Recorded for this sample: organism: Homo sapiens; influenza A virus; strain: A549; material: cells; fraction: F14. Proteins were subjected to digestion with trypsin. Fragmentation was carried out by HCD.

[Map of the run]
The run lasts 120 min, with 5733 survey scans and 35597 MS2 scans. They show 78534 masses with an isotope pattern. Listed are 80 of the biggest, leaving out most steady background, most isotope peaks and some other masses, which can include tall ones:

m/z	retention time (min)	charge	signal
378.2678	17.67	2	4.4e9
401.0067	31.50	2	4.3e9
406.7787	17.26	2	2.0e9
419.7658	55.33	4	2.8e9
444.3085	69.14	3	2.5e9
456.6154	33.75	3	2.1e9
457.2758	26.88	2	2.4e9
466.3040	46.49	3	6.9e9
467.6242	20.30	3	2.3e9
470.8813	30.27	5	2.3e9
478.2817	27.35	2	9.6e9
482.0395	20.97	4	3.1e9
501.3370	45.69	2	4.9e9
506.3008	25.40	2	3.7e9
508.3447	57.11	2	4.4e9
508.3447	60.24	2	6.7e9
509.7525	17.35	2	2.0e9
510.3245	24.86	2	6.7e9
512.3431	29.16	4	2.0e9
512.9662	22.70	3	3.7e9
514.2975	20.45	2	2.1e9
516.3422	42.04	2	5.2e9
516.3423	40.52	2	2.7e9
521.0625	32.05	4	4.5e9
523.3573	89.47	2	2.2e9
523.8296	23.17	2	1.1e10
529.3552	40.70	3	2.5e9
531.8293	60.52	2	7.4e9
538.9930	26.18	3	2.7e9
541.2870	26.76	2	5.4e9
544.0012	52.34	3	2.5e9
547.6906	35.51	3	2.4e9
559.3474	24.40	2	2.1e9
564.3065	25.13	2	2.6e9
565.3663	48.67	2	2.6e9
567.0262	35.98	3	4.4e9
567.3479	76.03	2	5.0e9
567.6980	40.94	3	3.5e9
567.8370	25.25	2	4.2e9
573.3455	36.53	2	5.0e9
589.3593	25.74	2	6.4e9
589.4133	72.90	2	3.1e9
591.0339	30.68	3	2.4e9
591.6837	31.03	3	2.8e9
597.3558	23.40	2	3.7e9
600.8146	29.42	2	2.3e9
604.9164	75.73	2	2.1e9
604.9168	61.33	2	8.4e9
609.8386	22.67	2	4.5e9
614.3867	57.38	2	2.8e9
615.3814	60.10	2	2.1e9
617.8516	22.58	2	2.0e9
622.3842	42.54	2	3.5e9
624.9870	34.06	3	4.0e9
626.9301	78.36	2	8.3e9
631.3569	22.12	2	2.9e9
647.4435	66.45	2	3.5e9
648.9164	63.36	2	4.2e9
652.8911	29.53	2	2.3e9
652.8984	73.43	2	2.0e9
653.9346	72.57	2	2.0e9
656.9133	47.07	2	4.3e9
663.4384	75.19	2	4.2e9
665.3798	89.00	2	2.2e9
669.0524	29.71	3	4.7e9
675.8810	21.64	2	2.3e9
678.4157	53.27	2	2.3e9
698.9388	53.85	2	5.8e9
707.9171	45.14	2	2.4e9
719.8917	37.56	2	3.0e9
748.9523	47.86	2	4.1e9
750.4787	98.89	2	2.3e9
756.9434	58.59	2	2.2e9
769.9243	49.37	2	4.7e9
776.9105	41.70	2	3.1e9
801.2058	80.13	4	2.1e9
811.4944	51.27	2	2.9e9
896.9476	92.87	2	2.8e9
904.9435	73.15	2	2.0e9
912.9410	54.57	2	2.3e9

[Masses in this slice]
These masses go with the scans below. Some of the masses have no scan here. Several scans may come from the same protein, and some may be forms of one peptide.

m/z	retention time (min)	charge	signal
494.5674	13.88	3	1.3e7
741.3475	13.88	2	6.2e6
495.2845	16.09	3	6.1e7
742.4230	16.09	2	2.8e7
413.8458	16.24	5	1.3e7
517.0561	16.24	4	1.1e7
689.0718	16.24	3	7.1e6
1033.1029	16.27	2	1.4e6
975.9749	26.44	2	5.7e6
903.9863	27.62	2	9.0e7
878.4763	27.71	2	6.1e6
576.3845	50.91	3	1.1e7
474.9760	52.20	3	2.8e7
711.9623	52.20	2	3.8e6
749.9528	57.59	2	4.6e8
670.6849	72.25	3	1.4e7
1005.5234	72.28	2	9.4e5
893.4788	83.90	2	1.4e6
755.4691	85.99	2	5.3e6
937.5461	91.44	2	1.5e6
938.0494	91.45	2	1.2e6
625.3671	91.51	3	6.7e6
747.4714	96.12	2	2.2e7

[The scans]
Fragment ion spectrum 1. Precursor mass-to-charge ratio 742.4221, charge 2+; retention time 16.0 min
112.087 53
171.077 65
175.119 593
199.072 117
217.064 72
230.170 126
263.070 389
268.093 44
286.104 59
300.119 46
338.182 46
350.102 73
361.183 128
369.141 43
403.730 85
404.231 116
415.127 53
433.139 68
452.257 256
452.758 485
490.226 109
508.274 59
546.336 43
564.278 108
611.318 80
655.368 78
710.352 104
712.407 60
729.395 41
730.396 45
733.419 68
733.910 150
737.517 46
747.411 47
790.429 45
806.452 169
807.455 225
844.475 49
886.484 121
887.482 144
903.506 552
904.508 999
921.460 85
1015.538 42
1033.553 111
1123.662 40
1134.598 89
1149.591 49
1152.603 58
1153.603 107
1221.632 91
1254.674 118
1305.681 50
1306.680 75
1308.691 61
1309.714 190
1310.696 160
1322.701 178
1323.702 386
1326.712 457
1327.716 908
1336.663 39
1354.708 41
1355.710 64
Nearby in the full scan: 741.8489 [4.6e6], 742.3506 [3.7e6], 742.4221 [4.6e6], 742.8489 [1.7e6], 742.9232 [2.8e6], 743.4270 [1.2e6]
Assigned peaks: 175.119 is y1 +R; 361.183 is y3 +AD; 490.226 is y4 +E; 737.517 is b1 +(+304.21)-K(+304.21); 1123.662 is b4 +QEE; 1309.714 is b6 +AD; 655.368 is b6 2+; 733.419 is precursor-H2O 2+; 733.910 is precursor-NH3 2+; 112.087 is imm(R-NH3)
Best candidate: (+304.21)-K(+304.21)QEEADR
Chance of being right: 0.90

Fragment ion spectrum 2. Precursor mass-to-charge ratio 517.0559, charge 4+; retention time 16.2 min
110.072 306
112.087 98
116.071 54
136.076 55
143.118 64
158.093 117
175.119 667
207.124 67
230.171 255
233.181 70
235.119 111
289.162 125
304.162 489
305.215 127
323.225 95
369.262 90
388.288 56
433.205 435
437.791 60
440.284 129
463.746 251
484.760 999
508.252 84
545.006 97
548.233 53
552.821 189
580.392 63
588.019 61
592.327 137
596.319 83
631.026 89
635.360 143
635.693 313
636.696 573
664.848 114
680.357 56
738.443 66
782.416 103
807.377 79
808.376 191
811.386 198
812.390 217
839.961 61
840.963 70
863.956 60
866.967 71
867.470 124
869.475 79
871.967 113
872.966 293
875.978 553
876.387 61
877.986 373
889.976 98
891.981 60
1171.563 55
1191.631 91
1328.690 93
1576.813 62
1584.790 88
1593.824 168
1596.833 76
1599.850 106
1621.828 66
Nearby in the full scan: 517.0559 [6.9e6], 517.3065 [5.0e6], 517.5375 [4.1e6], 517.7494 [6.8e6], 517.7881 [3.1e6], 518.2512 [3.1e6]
Assigned peaks: 175.119 is y1 +R; 304.162 is y2 +E; 433.205 is y3 +E; 548.233 is y4 +D; 1191.631 is y8; 596.319 is y8 2+; 1328.690 is y9 +H; 664.848 is y9 2+; 369.262 is b1 2+ +(+304.21)-K(+304.21); 437.791 is b2 2+ +H; 545.006 is b7 3+; 588.019 is b8 3+ +E; 158.093 is y1-NH3; 110.072 is imm(H); 112.087 is imm(R-NH3); 305.215 is intact tag
Best candidate: (+304.21)-K(+304.21)HGGPK(+304.21)DEER
Chance of being right: 0.99

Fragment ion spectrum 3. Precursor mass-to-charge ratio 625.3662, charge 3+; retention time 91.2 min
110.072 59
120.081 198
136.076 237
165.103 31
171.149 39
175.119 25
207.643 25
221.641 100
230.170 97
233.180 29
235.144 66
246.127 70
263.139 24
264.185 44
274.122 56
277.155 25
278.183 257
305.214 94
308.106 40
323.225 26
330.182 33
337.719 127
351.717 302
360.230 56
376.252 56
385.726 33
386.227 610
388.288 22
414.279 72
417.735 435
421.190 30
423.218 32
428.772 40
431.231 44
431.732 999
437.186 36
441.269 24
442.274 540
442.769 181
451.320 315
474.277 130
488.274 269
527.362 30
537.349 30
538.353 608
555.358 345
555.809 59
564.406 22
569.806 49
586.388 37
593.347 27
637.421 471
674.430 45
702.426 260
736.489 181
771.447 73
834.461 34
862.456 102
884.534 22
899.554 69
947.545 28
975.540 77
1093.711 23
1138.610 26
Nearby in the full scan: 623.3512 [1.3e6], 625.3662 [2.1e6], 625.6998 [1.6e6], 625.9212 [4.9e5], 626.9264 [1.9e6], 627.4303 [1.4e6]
Assigned peaks: 451.320 is y1 +K(+304.21); 538.353 is y2 +S; 637.421 is y3 +V; 736.489 is y4 +V; 899.554 is y5 +Y; 442.274 is b1 +(+304.21)-H; 221.641 is b1 2+; 555.358 is b2 +L; 278.183 is b2 2+; 702.426 is b3 +F; 351.717 is b3 2+; 862.456 is b4 +C(+57.02); 431.732 is b4 2+; 975.540 is b5 +L; 488.274 is b5 2+; 1138.610 is b6 +Y; 569.806 is b6 2+; 537.349 is b2-H2O; 414.279 is a1; 527.362 is a2; 674.430 is a3; 834.461 is a4; 947.545 is a5; 235.144 is int(YV-CO); 246.127 is int(C(+57.02)L-CO); 263.139 is int(YV); 274.122 is int(C(+57.02)L); 277.155 is int(LY); 308.106 is int(FC(+57.02)); 421.190 is int(LFC(+57.02)); 437.186 is int(C(+57.02)LY); 110.072 is imm(H); 120.081 is imm(F); 136.076 is imm(Y); 305.214 is intact tag
Best candidate: (+304.21)-HLFC(+57.02)LYVVSK(+304.21)
Chance of being right: 0.99

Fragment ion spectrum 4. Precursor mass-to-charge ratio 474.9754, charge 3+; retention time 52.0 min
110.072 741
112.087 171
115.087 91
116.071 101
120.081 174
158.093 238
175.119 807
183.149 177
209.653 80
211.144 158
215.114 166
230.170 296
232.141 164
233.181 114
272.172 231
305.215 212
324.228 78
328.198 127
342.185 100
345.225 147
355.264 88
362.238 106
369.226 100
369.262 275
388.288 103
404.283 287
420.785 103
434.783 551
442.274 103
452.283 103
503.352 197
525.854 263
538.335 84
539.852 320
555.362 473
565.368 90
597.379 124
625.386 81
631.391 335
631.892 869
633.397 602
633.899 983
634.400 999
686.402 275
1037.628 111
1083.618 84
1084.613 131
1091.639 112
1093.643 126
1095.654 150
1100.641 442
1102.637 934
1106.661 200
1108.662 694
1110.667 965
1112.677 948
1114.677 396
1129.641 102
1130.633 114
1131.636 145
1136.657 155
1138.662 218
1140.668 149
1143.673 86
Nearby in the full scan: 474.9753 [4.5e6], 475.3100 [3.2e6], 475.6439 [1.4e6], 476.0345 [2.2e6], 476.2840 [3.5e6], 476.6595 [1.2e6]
Assigned peaks: 175.119 is y1 +R; 232.141 is y2 +G; 345.225 is y3 +I; 555.362 is y5 +PI; 686.402 is y6 +M; 369.262 is b1 2+ +(+304.21)-K(+304.21); 434.783 is b2 2+ +M; 539.852 is b4 2+ +PI; 158.093 is y1-NH3; 215.114 is y2-NH3; 328.198 is y3-NH3; 538.335 is y5-NH3; 112.087 is imm(R-NH3); 305.215 is intact tag
Best candidate: (+304.21)-K(+304.21)MPIIGR
Chance of being right: 0.99

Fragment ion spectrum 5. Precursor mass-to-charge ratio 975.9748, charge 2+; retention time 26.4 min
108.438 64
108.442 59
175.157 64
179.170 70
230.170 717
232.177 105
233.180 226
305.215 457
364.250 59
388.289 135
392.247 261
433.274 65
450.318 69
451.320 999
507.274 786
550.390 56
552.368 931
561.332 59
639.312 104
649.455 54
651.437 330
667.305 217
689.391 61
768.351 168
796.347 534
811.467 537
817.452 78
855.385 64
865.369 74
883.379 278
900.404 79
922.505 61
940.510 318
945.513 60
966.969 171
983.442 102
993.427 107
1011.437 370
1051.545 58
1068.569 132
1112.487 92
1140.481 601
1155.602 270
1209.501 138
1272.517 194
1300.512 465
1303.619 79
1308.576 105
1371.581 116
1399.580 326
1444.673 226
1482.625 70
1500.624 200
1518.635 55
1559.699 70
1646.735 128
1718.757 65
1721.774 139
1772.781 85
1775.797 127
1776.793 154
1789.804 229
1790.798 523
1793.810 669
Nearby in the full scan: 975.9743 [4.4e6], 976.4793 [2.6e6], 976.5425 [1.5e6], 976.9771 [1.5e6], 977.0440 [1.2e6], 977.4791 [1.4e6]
Assigned peaks: 451.320 is y1 +K(+304.21); 552.368 is y2 +T; 651.437 is y3 +V; 811.467 is y4 +C(+57.02); 940.510 is y5 +E; 1068.569 is y6 +Q; 1155.602 is y7 +S; 1444.673 is y9 +C(+57.02)E; 1559.699 is y10 +D; 392.247 is b1 +(+304.21)-S; 507.274 is b2 +D; 667.305 is b3 +C(+57.02); 796.347 is b4 +E; 883.379 is b5 +S; 1011.437 is b6 +Q; 1140.481 is b7 +E; 1300.512 is b8 +C(+57.02); 1399.580 is b9 +V; 1500.624 is b10 +T; 922.505 is y5-H2O; 1051.545 is y6-NH3; 865.369 is b5-H2O; 993.427 is b6-H2O; 1482.625 is b10-H2O; 364.250 is a1; 639.312 is a3; 768.351 is a4; 855.385 is a5; 983.442 is a6; 1112.487 is a7; 1272.517 is a8; 1371.581 is a9; 966.969 is precursor-H2O 2+; 305.215 is intact tag
Best candidate: (+304.21)-SDC(+57.02)ESQEC(+57.02)VTK(+304.21)
Chance of being right: 0.99

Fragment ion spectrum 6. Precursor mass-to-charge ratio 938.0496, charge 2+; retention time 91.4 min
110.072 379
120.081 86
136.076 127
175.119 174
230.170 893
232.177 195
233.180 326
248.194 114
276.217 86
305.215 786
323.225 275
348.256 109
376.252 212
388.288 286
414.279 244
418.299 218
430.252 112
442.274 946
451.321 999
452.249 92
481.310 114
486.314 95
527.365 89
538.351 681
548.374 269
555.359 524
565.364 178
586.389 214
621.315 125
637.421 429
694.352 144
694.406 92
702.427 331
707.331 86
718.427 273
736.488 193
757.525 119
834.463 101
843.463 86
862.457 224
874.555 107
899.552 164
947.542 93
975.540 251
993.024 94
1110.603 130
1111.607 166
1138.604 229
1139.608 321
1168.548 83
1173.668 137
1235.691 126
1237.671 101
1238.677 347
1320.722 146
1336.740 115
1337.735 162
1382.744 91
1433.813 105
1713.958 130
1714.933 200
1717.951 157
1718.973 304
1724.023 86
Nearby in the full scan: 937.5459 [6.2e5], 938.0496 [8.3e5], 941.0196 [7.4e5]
Assigned peaks: 451.321 is y1 +K(+304.21); 538.351 is y2 +S; 637.421 is y3 +V; 736.488 is y4 +V; 899.552 is y5 +Y; 442.274 is b1 +(+304.21)-H; 555.359 is b2 +L; 702.427 is b3 +F; 862.457 is b4 +C(+57.02); 975.540 is b5 +L; 1138.604 is b6 +Y; 1237.671 is b7 +V; 1336.740 is b8 +V; 414.279 is a1; 527.365 is a2; 834.463 is a4; 947.542 is a5; 1110.603 is a6; 110.072 is imm(H); 120.081 is imm(F); 136.076 is imm(Y); 305.215 is intact tag; 1111.607 is a6 iso1; 1139.608 is b6 iso1; 1238.677 is b7 iso1; 1337.735 is b8 iso1
Best candidate: (+304.21)-HLFC(+57.02)LYVVSK(+304.21) at M+1
Chance of being right: 0.99

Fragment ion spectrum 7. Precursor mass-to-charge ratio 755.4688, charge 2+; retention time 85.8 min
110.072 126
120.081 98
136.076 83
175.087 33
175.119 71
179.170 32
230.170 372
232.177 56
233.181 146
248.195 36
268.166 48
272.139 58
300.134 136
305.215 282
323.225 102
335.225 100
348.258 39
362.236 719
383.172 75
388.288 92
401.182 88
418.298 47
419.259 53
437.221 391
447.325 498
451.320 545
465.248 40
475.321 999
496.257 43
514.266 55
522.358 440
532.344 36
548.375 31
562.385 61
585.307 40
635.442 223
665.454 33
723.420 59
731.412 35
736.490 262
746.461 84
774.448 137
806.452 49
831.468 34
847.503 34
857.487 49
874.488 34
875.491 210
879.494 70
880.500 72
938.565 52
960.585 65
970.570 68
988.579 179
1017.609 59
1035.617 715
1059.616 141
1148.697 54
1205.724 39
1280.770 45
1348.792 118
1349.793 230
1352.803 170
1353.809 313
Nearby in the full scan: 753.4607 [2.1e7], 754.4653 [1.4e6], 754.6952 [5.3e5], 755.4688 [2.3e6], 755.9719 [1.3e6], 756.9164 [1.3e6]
Assigned peaks: 451.320 is y1 +K(+304.21); 522.358 is y2 +A; 635.442 is y3 +L; 736.490 is y4 +T; 938.565 is y5 +W(+15.99); 1035.617 is y6 +P; 1148.697 is y7 +L; 362.236 is b1 +(+304.21)-G; 475.321 is b2 +L; 774.448 is b4 +PW(+15.99); 875.491 is b5 +T; 988.579 is b6 +L; 1059.616 is b7 +A; 1017.609 is y6-H2O; 857.487 is b5-H2O; 970.570 is b6-H2O; 447.325 is a2; 847.503 is a5; 960.585 is a6; 746.461 is precursor-H2O 2+; 272.139 is int(PW(+15.99)-CO); 300.134 is int(PW(+15.99)); 383.172 is int(PW(+15.99)T-H2O); 401.182 is int(PW(+15.99)T); 514.266 is int(LPW(+15.99)T); 585.307 is int(PW(+15.99)TLA); 305.215 is intact tag
Best candidate: (+304.21)-GLPW(+15.99)TLAK(+304.21)
Chance of being right: 0.90

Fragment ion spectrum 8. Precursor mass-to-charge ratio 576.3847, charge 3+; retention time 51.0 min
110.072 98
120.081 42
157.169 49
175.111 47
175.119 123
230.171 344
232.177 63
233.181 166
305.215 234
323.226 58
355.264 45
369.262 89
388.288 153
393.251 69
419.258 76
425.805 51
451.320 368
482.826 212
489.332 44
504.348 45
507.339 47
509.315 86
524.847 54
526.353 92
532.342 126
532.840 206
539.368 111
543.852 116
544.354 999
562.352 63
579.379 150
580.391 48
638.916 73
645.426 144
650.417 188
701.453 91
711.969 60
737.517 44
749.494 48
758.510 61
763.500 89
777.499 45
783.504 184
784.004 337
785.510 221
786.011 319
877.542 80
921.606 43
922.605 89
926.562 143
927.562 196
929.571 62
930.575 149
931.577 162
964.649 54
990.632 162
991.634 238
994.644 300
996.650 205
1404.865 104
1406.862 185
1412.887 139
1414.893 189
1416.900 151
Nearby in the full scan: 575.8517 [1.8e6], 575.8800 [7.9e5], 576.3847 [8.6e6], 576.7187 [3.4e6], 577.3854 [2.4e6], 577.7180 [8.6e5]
Assigned peaks: 451.320 is y1 +K(+304.21); 579.379 is y2 +Q; 650.417 is y3 +A; 763.500 is y4 +L; 877.542 is y5 +N; 990.632 is y6 +L; 737.517 is b1 +(+304.21)-K(+304.21); 369.262 is b1 2+; 425.805 is b2 2+ +L; 964.649 is b3 +N; 482.826 is b3 2+; 539.368 is b4 2+ +L; 638.916 is b6 2+ +AQ; 562.352 is y2-NH3; 305.215 is intact tag
Best candidate: (+304.21)-K(+304.21)LNLAQK(+304.21)
Chance of being right: 0.99

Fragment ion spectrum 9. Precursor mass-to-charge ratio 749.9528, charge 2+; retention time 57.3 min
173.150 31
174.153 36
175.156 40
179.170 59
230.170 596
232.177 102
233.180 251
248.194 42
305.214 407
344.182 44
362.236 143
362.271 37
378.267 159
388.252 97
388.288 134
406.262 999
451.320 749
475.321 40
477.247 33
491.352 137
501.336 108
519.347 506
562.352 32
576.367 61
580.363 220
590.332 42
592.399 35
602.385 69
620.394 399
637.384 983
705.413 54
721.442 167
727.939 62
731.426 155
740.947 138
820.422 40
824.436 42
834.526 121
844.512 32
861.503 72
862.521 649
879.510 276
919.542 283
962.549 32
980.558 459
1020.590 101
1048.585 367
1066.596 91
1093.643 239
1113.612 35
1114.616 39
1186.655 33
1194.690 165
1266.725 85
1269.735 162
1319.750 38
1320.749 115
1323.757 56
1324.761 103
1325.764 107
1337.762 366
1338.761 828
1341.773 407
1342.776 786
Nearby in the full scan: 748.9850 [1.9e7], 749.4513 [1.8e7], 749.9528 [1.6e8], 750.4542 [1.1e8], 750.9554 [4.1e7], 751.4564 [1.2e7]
Assigned peaks: 451.320 is y1 +K(+304.21); 580.363 is y2 +E; 637.384 is y3 +G; 879.510 is y5 +EL; 980.558 is y6 +T; 1093.643 is y7 +I; 406.262 is b1 +(+304.21)-T; 519.347 is b2 +I; 620.394 is b3 +T; 862.521 is b5 +EL; 919.542 is b6 +G; 1048.585 is b7 +E; 562.352 is y2-H2O; 861.503 is y5-H2O; 962.549 is y6-H2O; 501.336 is b2-H2O; 602.385 is b3-H2O; 731.426 is b4-H2O; 844.512 is b5-H2O; 378.267 is a1; 491.352 is a2; 592.399 is a3; 834.526 is a5; 1020.590 is a7; 740.947 is precursor-H2O 2+; 344.182 is int(ITE); 305.214 is intact tag
Best candidate: (+304.21)-TITELGEK(+304.21)
Chance of being right: 0.99

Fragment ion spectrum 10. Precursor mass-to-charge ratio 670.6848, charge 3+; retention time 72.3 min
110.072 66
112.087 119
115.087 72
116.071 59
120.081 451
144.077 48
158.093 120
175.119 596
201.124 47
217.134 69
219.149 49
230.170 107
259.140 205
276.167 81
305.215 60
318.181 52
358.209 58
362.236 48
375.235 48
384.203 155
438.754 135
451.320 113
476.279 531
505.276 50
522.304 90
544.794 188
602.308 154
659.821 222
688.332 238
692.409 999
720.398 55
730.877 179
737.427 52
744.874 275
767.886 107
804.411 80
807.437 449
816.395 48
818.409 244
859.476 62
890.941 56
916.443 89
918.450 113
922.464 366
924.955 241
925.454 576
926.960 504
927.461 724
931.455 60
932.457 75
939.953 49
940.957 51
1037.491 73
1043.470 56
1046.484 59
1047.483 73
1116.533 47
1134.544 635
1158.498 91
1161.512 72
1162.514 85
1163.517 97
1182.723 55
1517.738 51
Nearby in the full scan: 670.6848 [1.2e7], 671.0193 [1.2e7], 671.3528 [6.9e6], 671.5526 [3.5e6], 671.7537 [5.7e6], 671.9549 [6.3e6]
Assigned peaks: 175.119 is y1 +R; 276.167 is y2 +T; 375.235 is y3 +V; 522.304 is y4 +F; 692.409 is y6 +GI; 807.437 is y7 +D; 922.464 is y8 +D; 1037.491 is y9 +D; 1134.544 is y10 +P; 767.886 is y13 2+ +PFR; 362.236 is b1 +(+304.21)-G; 476.279 is b2 +N; 720.398 is b4 +PF; 438.754 is b5 2+ +R; 544.794 is b7 2+ +PD; 602.308 is b8 2+ +D; 659.821 is b9 2+ +D; 688.332 is b10 2+ +G; 744.874 is b11 2+ +I; 818.409 is b12 2+ +F; 158.093 is y1-NH3; 259.140 is y2-NH3; 358.209 is y3-NH3; 505.276 is y4-NH3; 1116.533 is y10-H2O; 1517.738 is y13-NH3; 816.395 is y14-NH3 2+; 859.476 is b5-NH3; 201.124 is int(VT); 318.181 is int(GIF); 112.087 is imm(R-NH3); 120.081 is imm(F); 305.215 is intact tag
Best candidate: (+304.21)-GNPFRPDDDGIFVTR
Chance of being right: 0.99

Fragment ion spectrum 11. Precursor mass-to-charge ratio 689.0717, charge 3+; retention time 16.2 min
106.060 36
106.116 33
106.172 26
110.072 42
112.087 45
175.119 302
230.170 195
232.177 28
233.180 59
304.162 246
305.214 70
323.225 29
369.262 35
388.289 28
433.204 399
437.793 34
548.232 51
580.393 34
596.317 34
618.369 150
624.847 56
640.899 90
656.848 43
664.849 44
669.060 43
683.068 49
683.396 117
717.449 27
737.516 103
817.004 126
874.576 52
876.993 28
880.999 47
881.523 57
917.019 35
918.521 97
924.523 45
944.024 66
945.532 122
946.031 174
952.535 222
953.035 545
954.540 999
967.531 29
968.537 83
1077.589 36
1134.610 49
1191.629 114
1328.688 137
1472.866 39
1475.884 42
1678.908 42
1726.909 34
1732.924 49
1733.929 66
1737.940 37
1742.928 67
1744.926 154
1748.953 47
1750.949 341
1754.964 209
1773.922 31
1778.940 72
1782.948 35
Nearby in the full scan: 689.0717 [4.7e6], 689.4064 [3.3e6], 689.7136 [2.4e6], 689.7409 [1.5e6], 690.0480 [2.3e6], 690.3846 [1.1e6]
The same neutral mass as scan 2, at another charge and at about the same time. The peaks in common include scan 2's y1, y2, y3, y4, y8, y8 2+, y9 and y9 2+.
Assigned peaks: 175.119 is y1 +R; 304.162 is y2 +E; 433.204 is y3 +E; 548.232 is y4 +D; 1077.589 is y6 +PK(+304.21); 1134.610 is y7 +G; 1191.629 is y8 +G; 596.317 is y8 2+; 1328.688 is y9 +H; 664.849 is y9 2+; 737.516 is b1 +(+304.21)-K(+304.21); 369.262 is b1 2+; 874.576 is b2 +H; 437.793 is b2 2+; 817.004 is b7 2+; 881.523 is b8 2+ +E; 683.068 is precursor-H2O 3+; 683.396 is precursor-NH3 3+; 110.072 is imm(H); 112.087 is imm(R-NH3); 305.214 is intact tag
Best candidate: (+304.21)-K(+304.21)HGGPK(+304.21)DEER
Chance of being right: 0.99

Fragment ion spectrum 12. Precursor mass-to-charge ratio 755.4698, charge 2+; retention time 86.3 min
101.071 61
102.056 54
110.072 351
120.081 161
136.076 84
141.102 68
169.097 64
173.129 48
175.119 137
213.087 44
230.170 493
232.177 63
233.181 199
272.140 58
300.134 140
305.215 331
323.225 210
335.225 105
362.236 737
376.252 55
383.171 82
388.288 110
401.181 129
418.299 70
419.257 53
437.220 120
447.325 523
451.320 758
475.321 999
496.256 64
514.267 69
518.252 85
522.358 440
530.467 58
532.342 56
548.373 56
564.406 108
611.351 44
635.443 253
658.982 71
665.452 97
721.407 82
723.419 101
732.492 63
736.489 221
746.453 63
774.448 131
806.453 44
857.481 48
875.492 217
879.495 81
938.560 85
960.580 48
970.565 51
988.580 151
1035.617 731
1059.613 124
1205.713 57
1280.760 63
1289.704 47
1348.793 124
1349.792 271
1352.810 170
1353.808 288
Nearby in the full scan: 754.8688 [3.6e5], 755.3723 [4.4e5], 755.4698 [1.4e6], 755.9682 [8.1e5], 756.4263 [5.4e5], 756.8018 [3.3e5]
The same precursor as scan 7. The peaks in common include that scan's b6, b7, y1, y2, y3, y4, y5 and y6.
Assigned peaks: 451.320 is y1 +K(+304.21); 522.358 is y2 +A; 635.443 is y3 +L; 736.489 is y4 +T; 938.560 is y5 +W(+15.99); 1035.617 is y6 +P; 362.236 is b1 +(+304.21)-G; 475.321 is b2 +L; 774.448 is b4 +PW(+15.99); 875.492 is b5 +T; 988.580 is b6 +L; 1059.613 is b7 +A; 857.481 is b5-H2O; 970.565 is b6-H2O; 447.325 is a2; 746.453 is a4; 960.580 is a6; 272.140 is int(PW(+15.99)-CO); 300.134 is int(PW(+15.99)); 383.171 is int(PW(+15.99)T-H2O); 401.181 is int(PW(+15.99)T); 514.267 is int(LPW(+15.99)T); 305.215 is intact tag
Best candidate: (+304.21)-GLPW(+15.99)TLAK(+304.21)
Chance of being right: 0.90

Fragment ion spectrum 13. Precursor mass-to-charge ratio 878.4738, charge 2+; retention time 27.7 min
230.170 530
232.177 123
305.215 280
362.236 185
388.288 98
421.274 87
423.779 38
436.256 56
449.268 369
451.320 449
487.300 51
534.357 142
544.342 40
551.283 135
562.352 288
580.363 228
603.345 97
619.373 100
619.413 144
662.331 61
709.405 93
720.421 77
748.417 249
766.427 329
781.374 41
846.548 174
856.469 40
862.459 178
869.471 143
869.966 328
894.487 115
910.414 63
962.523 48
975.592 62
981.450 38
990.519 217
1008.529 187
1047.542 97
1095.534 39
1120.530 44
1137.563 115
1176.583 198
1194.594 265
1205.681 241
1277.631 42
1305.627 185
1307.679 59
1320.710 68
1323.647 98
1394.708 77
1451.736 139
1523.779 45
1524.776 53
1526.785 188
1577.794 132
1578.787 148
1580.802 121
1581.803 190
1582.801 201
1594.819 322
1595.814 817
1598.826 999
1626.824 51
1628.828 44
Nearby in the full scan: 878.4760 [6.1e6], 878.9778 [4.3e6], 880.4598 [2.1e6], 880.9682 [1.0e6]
Assigned peaks: 451.320 is y1 +K(+304.21); 580.363 is y2 +E; 709.405 is y3 +E; 766.427 is y4 +G; 894.487 is y5 +Q; 1008.529 is y6 +N; 1137.563 is y7 +E; 1194.594 is y8 +G; 1307.679 is y9 +I; 1394.708 is y10 +S; 362.236 is b1 +(+304.21)-G; 449.268 is b2 +S; 562.352 is b3 +I; 619.373 is b4 +G; 748.417 is b5 +E; 862.459 is b6 +N; 990.519 is b7 +Q; 1047.542 is b8 +G; 1176.583 is b9 +E; 1305.627 is b10 +E; 544.342 is b3-H2O; 421.274 is a2; 534.357 is a3; 720.421 is a5; 962.523 is a7; 1277.631 is a10; 869.471 is precursor-H2O 2+; 869.966 is precursor-NH3 2+; 305.215 is intact tag
Best candidate: (+304.21)-GSIGENQGEEK(+304.21)
Chance of being right: 0.99

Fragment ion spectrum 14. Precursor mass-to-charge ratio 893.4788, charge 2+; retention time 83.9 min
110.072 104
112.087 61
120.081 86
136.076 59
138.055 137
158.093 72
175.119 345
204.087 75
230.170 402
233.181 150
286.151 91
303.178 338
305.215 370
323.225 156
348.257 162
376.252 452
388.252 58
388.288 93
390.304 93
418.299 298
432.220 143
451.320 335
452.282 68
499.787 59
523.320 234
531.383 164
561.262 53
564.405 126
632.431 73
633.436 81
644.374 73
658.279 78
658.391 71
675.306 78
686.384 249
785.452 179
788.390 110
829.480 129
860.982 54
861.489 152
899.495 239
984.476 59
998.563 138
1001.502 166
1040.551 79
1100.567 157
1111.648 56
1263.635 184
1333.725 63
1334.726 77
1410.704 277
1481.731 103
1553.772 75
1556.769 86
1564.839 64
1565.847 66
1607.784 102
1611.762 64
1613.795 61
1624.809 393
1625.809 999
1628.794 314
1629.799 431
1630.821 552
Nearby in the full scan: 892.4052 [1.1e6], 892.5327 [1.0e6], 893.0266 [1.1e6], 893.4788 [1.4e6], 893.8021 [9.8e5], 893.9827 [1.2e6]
Assigned peaks: 175.119 is y1 +R; 303.178 is y2 +Q; 432.220 is y3 +E; 561.262 is y4 +E; 675.306 is y5 +N; 788.390 is y6 +L; 1001.502 is y8 +NV; 1100.567 is y9 +V; 1263.635 is y10 +Y; 1410.704 is y11 +F; 376.252 is b1 +(+304.21)-A; 523.320 is b2 +F; 686.384 is b3 +Y; 785.452 is b4 +V; 899.495 is b5 +N; 998.563 is b6 +V; 1111.648 is b7 +L; 158.093 is y1-NH3; 286.151 is y2-NH3; 658.279 is y5-NH3; 984.476 is y8-NH3; 348.257 is a1; 658.391 is a3; 112.087 is imm(R-NH3); 120.081 is imm(F); 136.076 is imm(Y); 305.215 is intact tag
Best candidate: (+304.21)-AFYVNVLNEEQR
Chance of being right: 0.99

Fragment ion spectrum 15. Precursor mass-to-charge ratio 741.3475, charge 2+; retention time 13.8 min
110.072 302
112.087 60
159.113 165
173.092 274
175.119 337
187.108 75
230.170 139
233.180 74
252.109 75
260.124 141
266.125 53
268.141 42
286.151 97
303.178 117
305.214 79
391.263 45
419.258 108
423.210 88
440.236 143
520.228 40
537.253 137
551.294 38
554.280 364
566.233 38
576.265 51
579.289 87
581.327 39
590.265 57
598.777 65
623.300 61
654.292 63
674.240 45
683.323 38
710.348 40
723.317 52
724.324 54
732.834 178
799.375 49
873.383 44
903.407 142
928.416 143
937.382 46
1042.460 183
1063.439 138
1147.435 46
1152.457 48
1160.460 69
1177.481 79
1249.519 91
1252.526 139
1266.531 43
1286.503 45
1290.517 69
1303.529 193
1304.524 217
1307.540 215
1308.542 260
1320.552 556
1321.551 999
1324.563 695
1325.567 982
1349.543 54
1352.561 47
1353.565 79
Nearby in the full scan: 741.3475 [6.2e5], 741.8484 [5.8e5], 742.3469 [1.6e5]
Assigned peaks: 175.119 is y1 +R; 303.178 is y2 +Q; 440.236 is y3 +H; 554.280 is y4 +N; 683.323 is y5 +E; 903.407 is y7 +YG; 1063.439 is y8 +C(+57.02); 419.258 is b1 +(+304.21)-N; 579.289 is b2 +C(+57.02); 799.375 is b4 +YG; 928.416 is b5 +E; 1042.460 is b6 +N; 590.265 is b7 2+ +H; 654.292 is b8 2+ +Q; 286.151 is y2-NH3; 423.210 is y3-NH3; 537.253 is y4-NH3; 723.317 is y6-NH3; 391.263 is a1; 551.294 is a2; 732.834 is precursor-NH3 2+; 110.072 is imm(H); 112.087 is imm(R-NH3); 305.214 is intact tag
Best candidate: (+304.21)-NC(+57.02)YGENHQR
Chance of being right: 0.99

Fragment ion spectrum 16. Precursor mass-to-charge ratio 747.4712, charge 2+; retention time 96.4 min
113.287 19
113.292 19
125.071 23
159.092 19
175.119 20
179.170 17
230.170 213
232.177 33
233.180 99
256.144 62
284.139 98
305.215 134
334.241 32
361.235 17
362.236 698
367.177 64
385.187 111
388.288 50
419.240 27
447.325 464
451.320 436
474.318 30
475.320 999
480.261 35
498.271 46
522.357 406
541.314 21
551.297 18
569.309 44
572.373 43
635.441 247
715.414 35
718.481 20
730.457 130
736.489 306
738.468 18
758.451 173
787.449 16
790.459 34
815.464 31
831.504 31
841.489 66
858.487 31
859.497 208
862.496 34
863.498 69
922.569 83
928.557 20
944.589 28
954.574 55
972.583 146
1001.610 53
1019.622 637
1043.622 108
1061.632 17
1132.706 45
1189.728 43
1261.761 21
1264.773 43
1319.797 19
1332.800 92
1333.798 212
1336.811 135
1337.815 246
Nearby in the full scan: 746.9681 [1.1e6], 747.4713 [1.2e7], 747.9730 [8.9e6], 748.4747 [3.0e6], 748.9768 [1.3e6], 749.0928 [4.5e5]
Relative to scan 7, the neutral mass is about 16.00 Da lighter. Recurring here: that scan's b1, b2, y1, y2, y3 and y4. Shifted by that mass: scan 7's b4 to 758.451, b5 to 859.497, b6 to 972.583, b7 to 1043.622, y5 to 922.569.
Assigned peaks: 451.320 is y1 +K(+304.21); 522.357 is y2 +A; 635.441 is y3 +L; 736.489 is y4 +T; 922.569 is y5 +W; 1019.622 is y6 +P; 1132.706 is y7 +L; 362.236 is b1 +(+304.21)-G; 475.320 is b2 +L; 572.373 is b3 +P; 758.451 is b4 +W; 859.497 is b5 +T; 972.583 is b6 +L; 1043.622 is b7 +A; 718.481 is y4-H2O; 1001.610 is y6-H2O; 841.489 is b5-H2O; 954.574 is b6-H2O; 334.241 is a1; 447.325 is a2; 730.457 is a4; 831.504 is a5; 944.589 is a6; 738.468 is precursor-H2O 2+; 256.144 is int(PW-CO); 284.139 is int(PW); 367.177 is int(PWT-H2O); 385.187 is int(PWT); 498.271 is int(LPWT); 569.309 is int(PWTLA); 159.092 is imm(W); 305.215 is intact tag
Best candidate: (+304.21)-GLPWTLAK(+304.21)
Chance of being right: 0.99

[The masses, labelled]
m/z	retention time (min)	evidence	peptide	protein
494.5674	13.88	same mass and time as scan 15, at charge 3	(+304.21)-NC(+57.02)YGENHQR	NUB1
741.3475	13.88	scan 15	(+304.21)-NC(+57.02)YGENHQR	NUB1
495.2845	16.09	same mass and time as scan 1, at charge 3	(+304.21)-K(+304.21)QEEADR	CALD1
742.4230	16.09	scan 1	(+304.21)-K(+304.21)QEEADR	CALD1
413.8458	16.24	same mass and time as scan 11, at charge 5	(+304.21)-K(+304.21)HGGPK(+304.21)DEER	SOD1
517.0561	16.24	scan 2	(+304.21)-K(+304.21)HGGPK(+304.21)DEER	SOD1
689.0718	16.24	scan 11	(+304.21)-K(+304.21)HGGPK(+304.21)DEER	SOD1
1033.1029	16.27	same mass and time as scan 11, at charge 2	(+304.21)-K(+304.21)HGGPK(+304.21)DEER	SOD1
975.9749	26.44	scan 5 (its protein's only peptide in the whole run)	(+304.21)-SDC(+57.02)ESQEC(+57.02)VTK(+304.21)	LANCL2 (rests on one peptide)
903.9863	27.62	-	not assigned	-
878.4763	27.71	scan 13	(+304.21)-GSIGENQGEEK(+304.21)	a variant or close relative of CALD1
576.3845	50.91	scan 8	(+304.21)-K(+304.21)LNLAQK(+304.21)	NUB1
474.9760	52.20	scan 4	(+304.21)-K(+304.21)MPIIGR	SGPL1
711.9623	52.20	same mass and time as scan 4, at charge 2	(+304.21)-K(+304.21)MPIIGR	SGPL1
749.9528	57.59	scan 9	(+304.21)-TITELGEK(+304.21)	DLST
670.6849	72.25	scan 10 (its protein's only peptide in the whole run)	(+304.21)-GNPFRPDDDGIFVTR	ERBIN (rests on one peptide)
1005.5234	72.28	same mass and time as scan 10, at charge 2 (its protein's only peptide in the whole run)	(+304.21)-GNPFRPDDDGIFVTR	ERBIN (rests on one peptide)
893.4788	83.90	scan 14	(+304.21)-AFYVNVLNEEQR	CAT
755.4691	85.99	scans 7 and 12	(+304.21)-GLPW(+15.99)TLAK(+304.21)	FAHD1
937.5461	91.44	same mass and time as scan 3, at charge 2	(+304.21)-HLFC(+57.02)LYVVSK(+304.21)	CPT1A
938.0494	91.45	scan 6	(+304.21)-HLFC(+57.02)LYVVSK(+304.21) at M+1	CPT1A
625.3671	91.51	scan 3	(+304.21)-HLFC(+57.02)LYVVSK(+304.21)	CPT1A
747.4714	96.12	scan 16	(+304.21)-GLPWTLAK(+304.21)	FAHD1

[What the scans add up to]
- Scans 1 and 13: 2 peptides of Caldesmon (CALD1, Q05682) or of its close relatives.
- Scans 8 and 15: 2 peptides of NEDD8 ultimate buster 1 (NUB1, Q9Y5A7). These scans cover residues 306-312 and 316-324 of its 615 residues.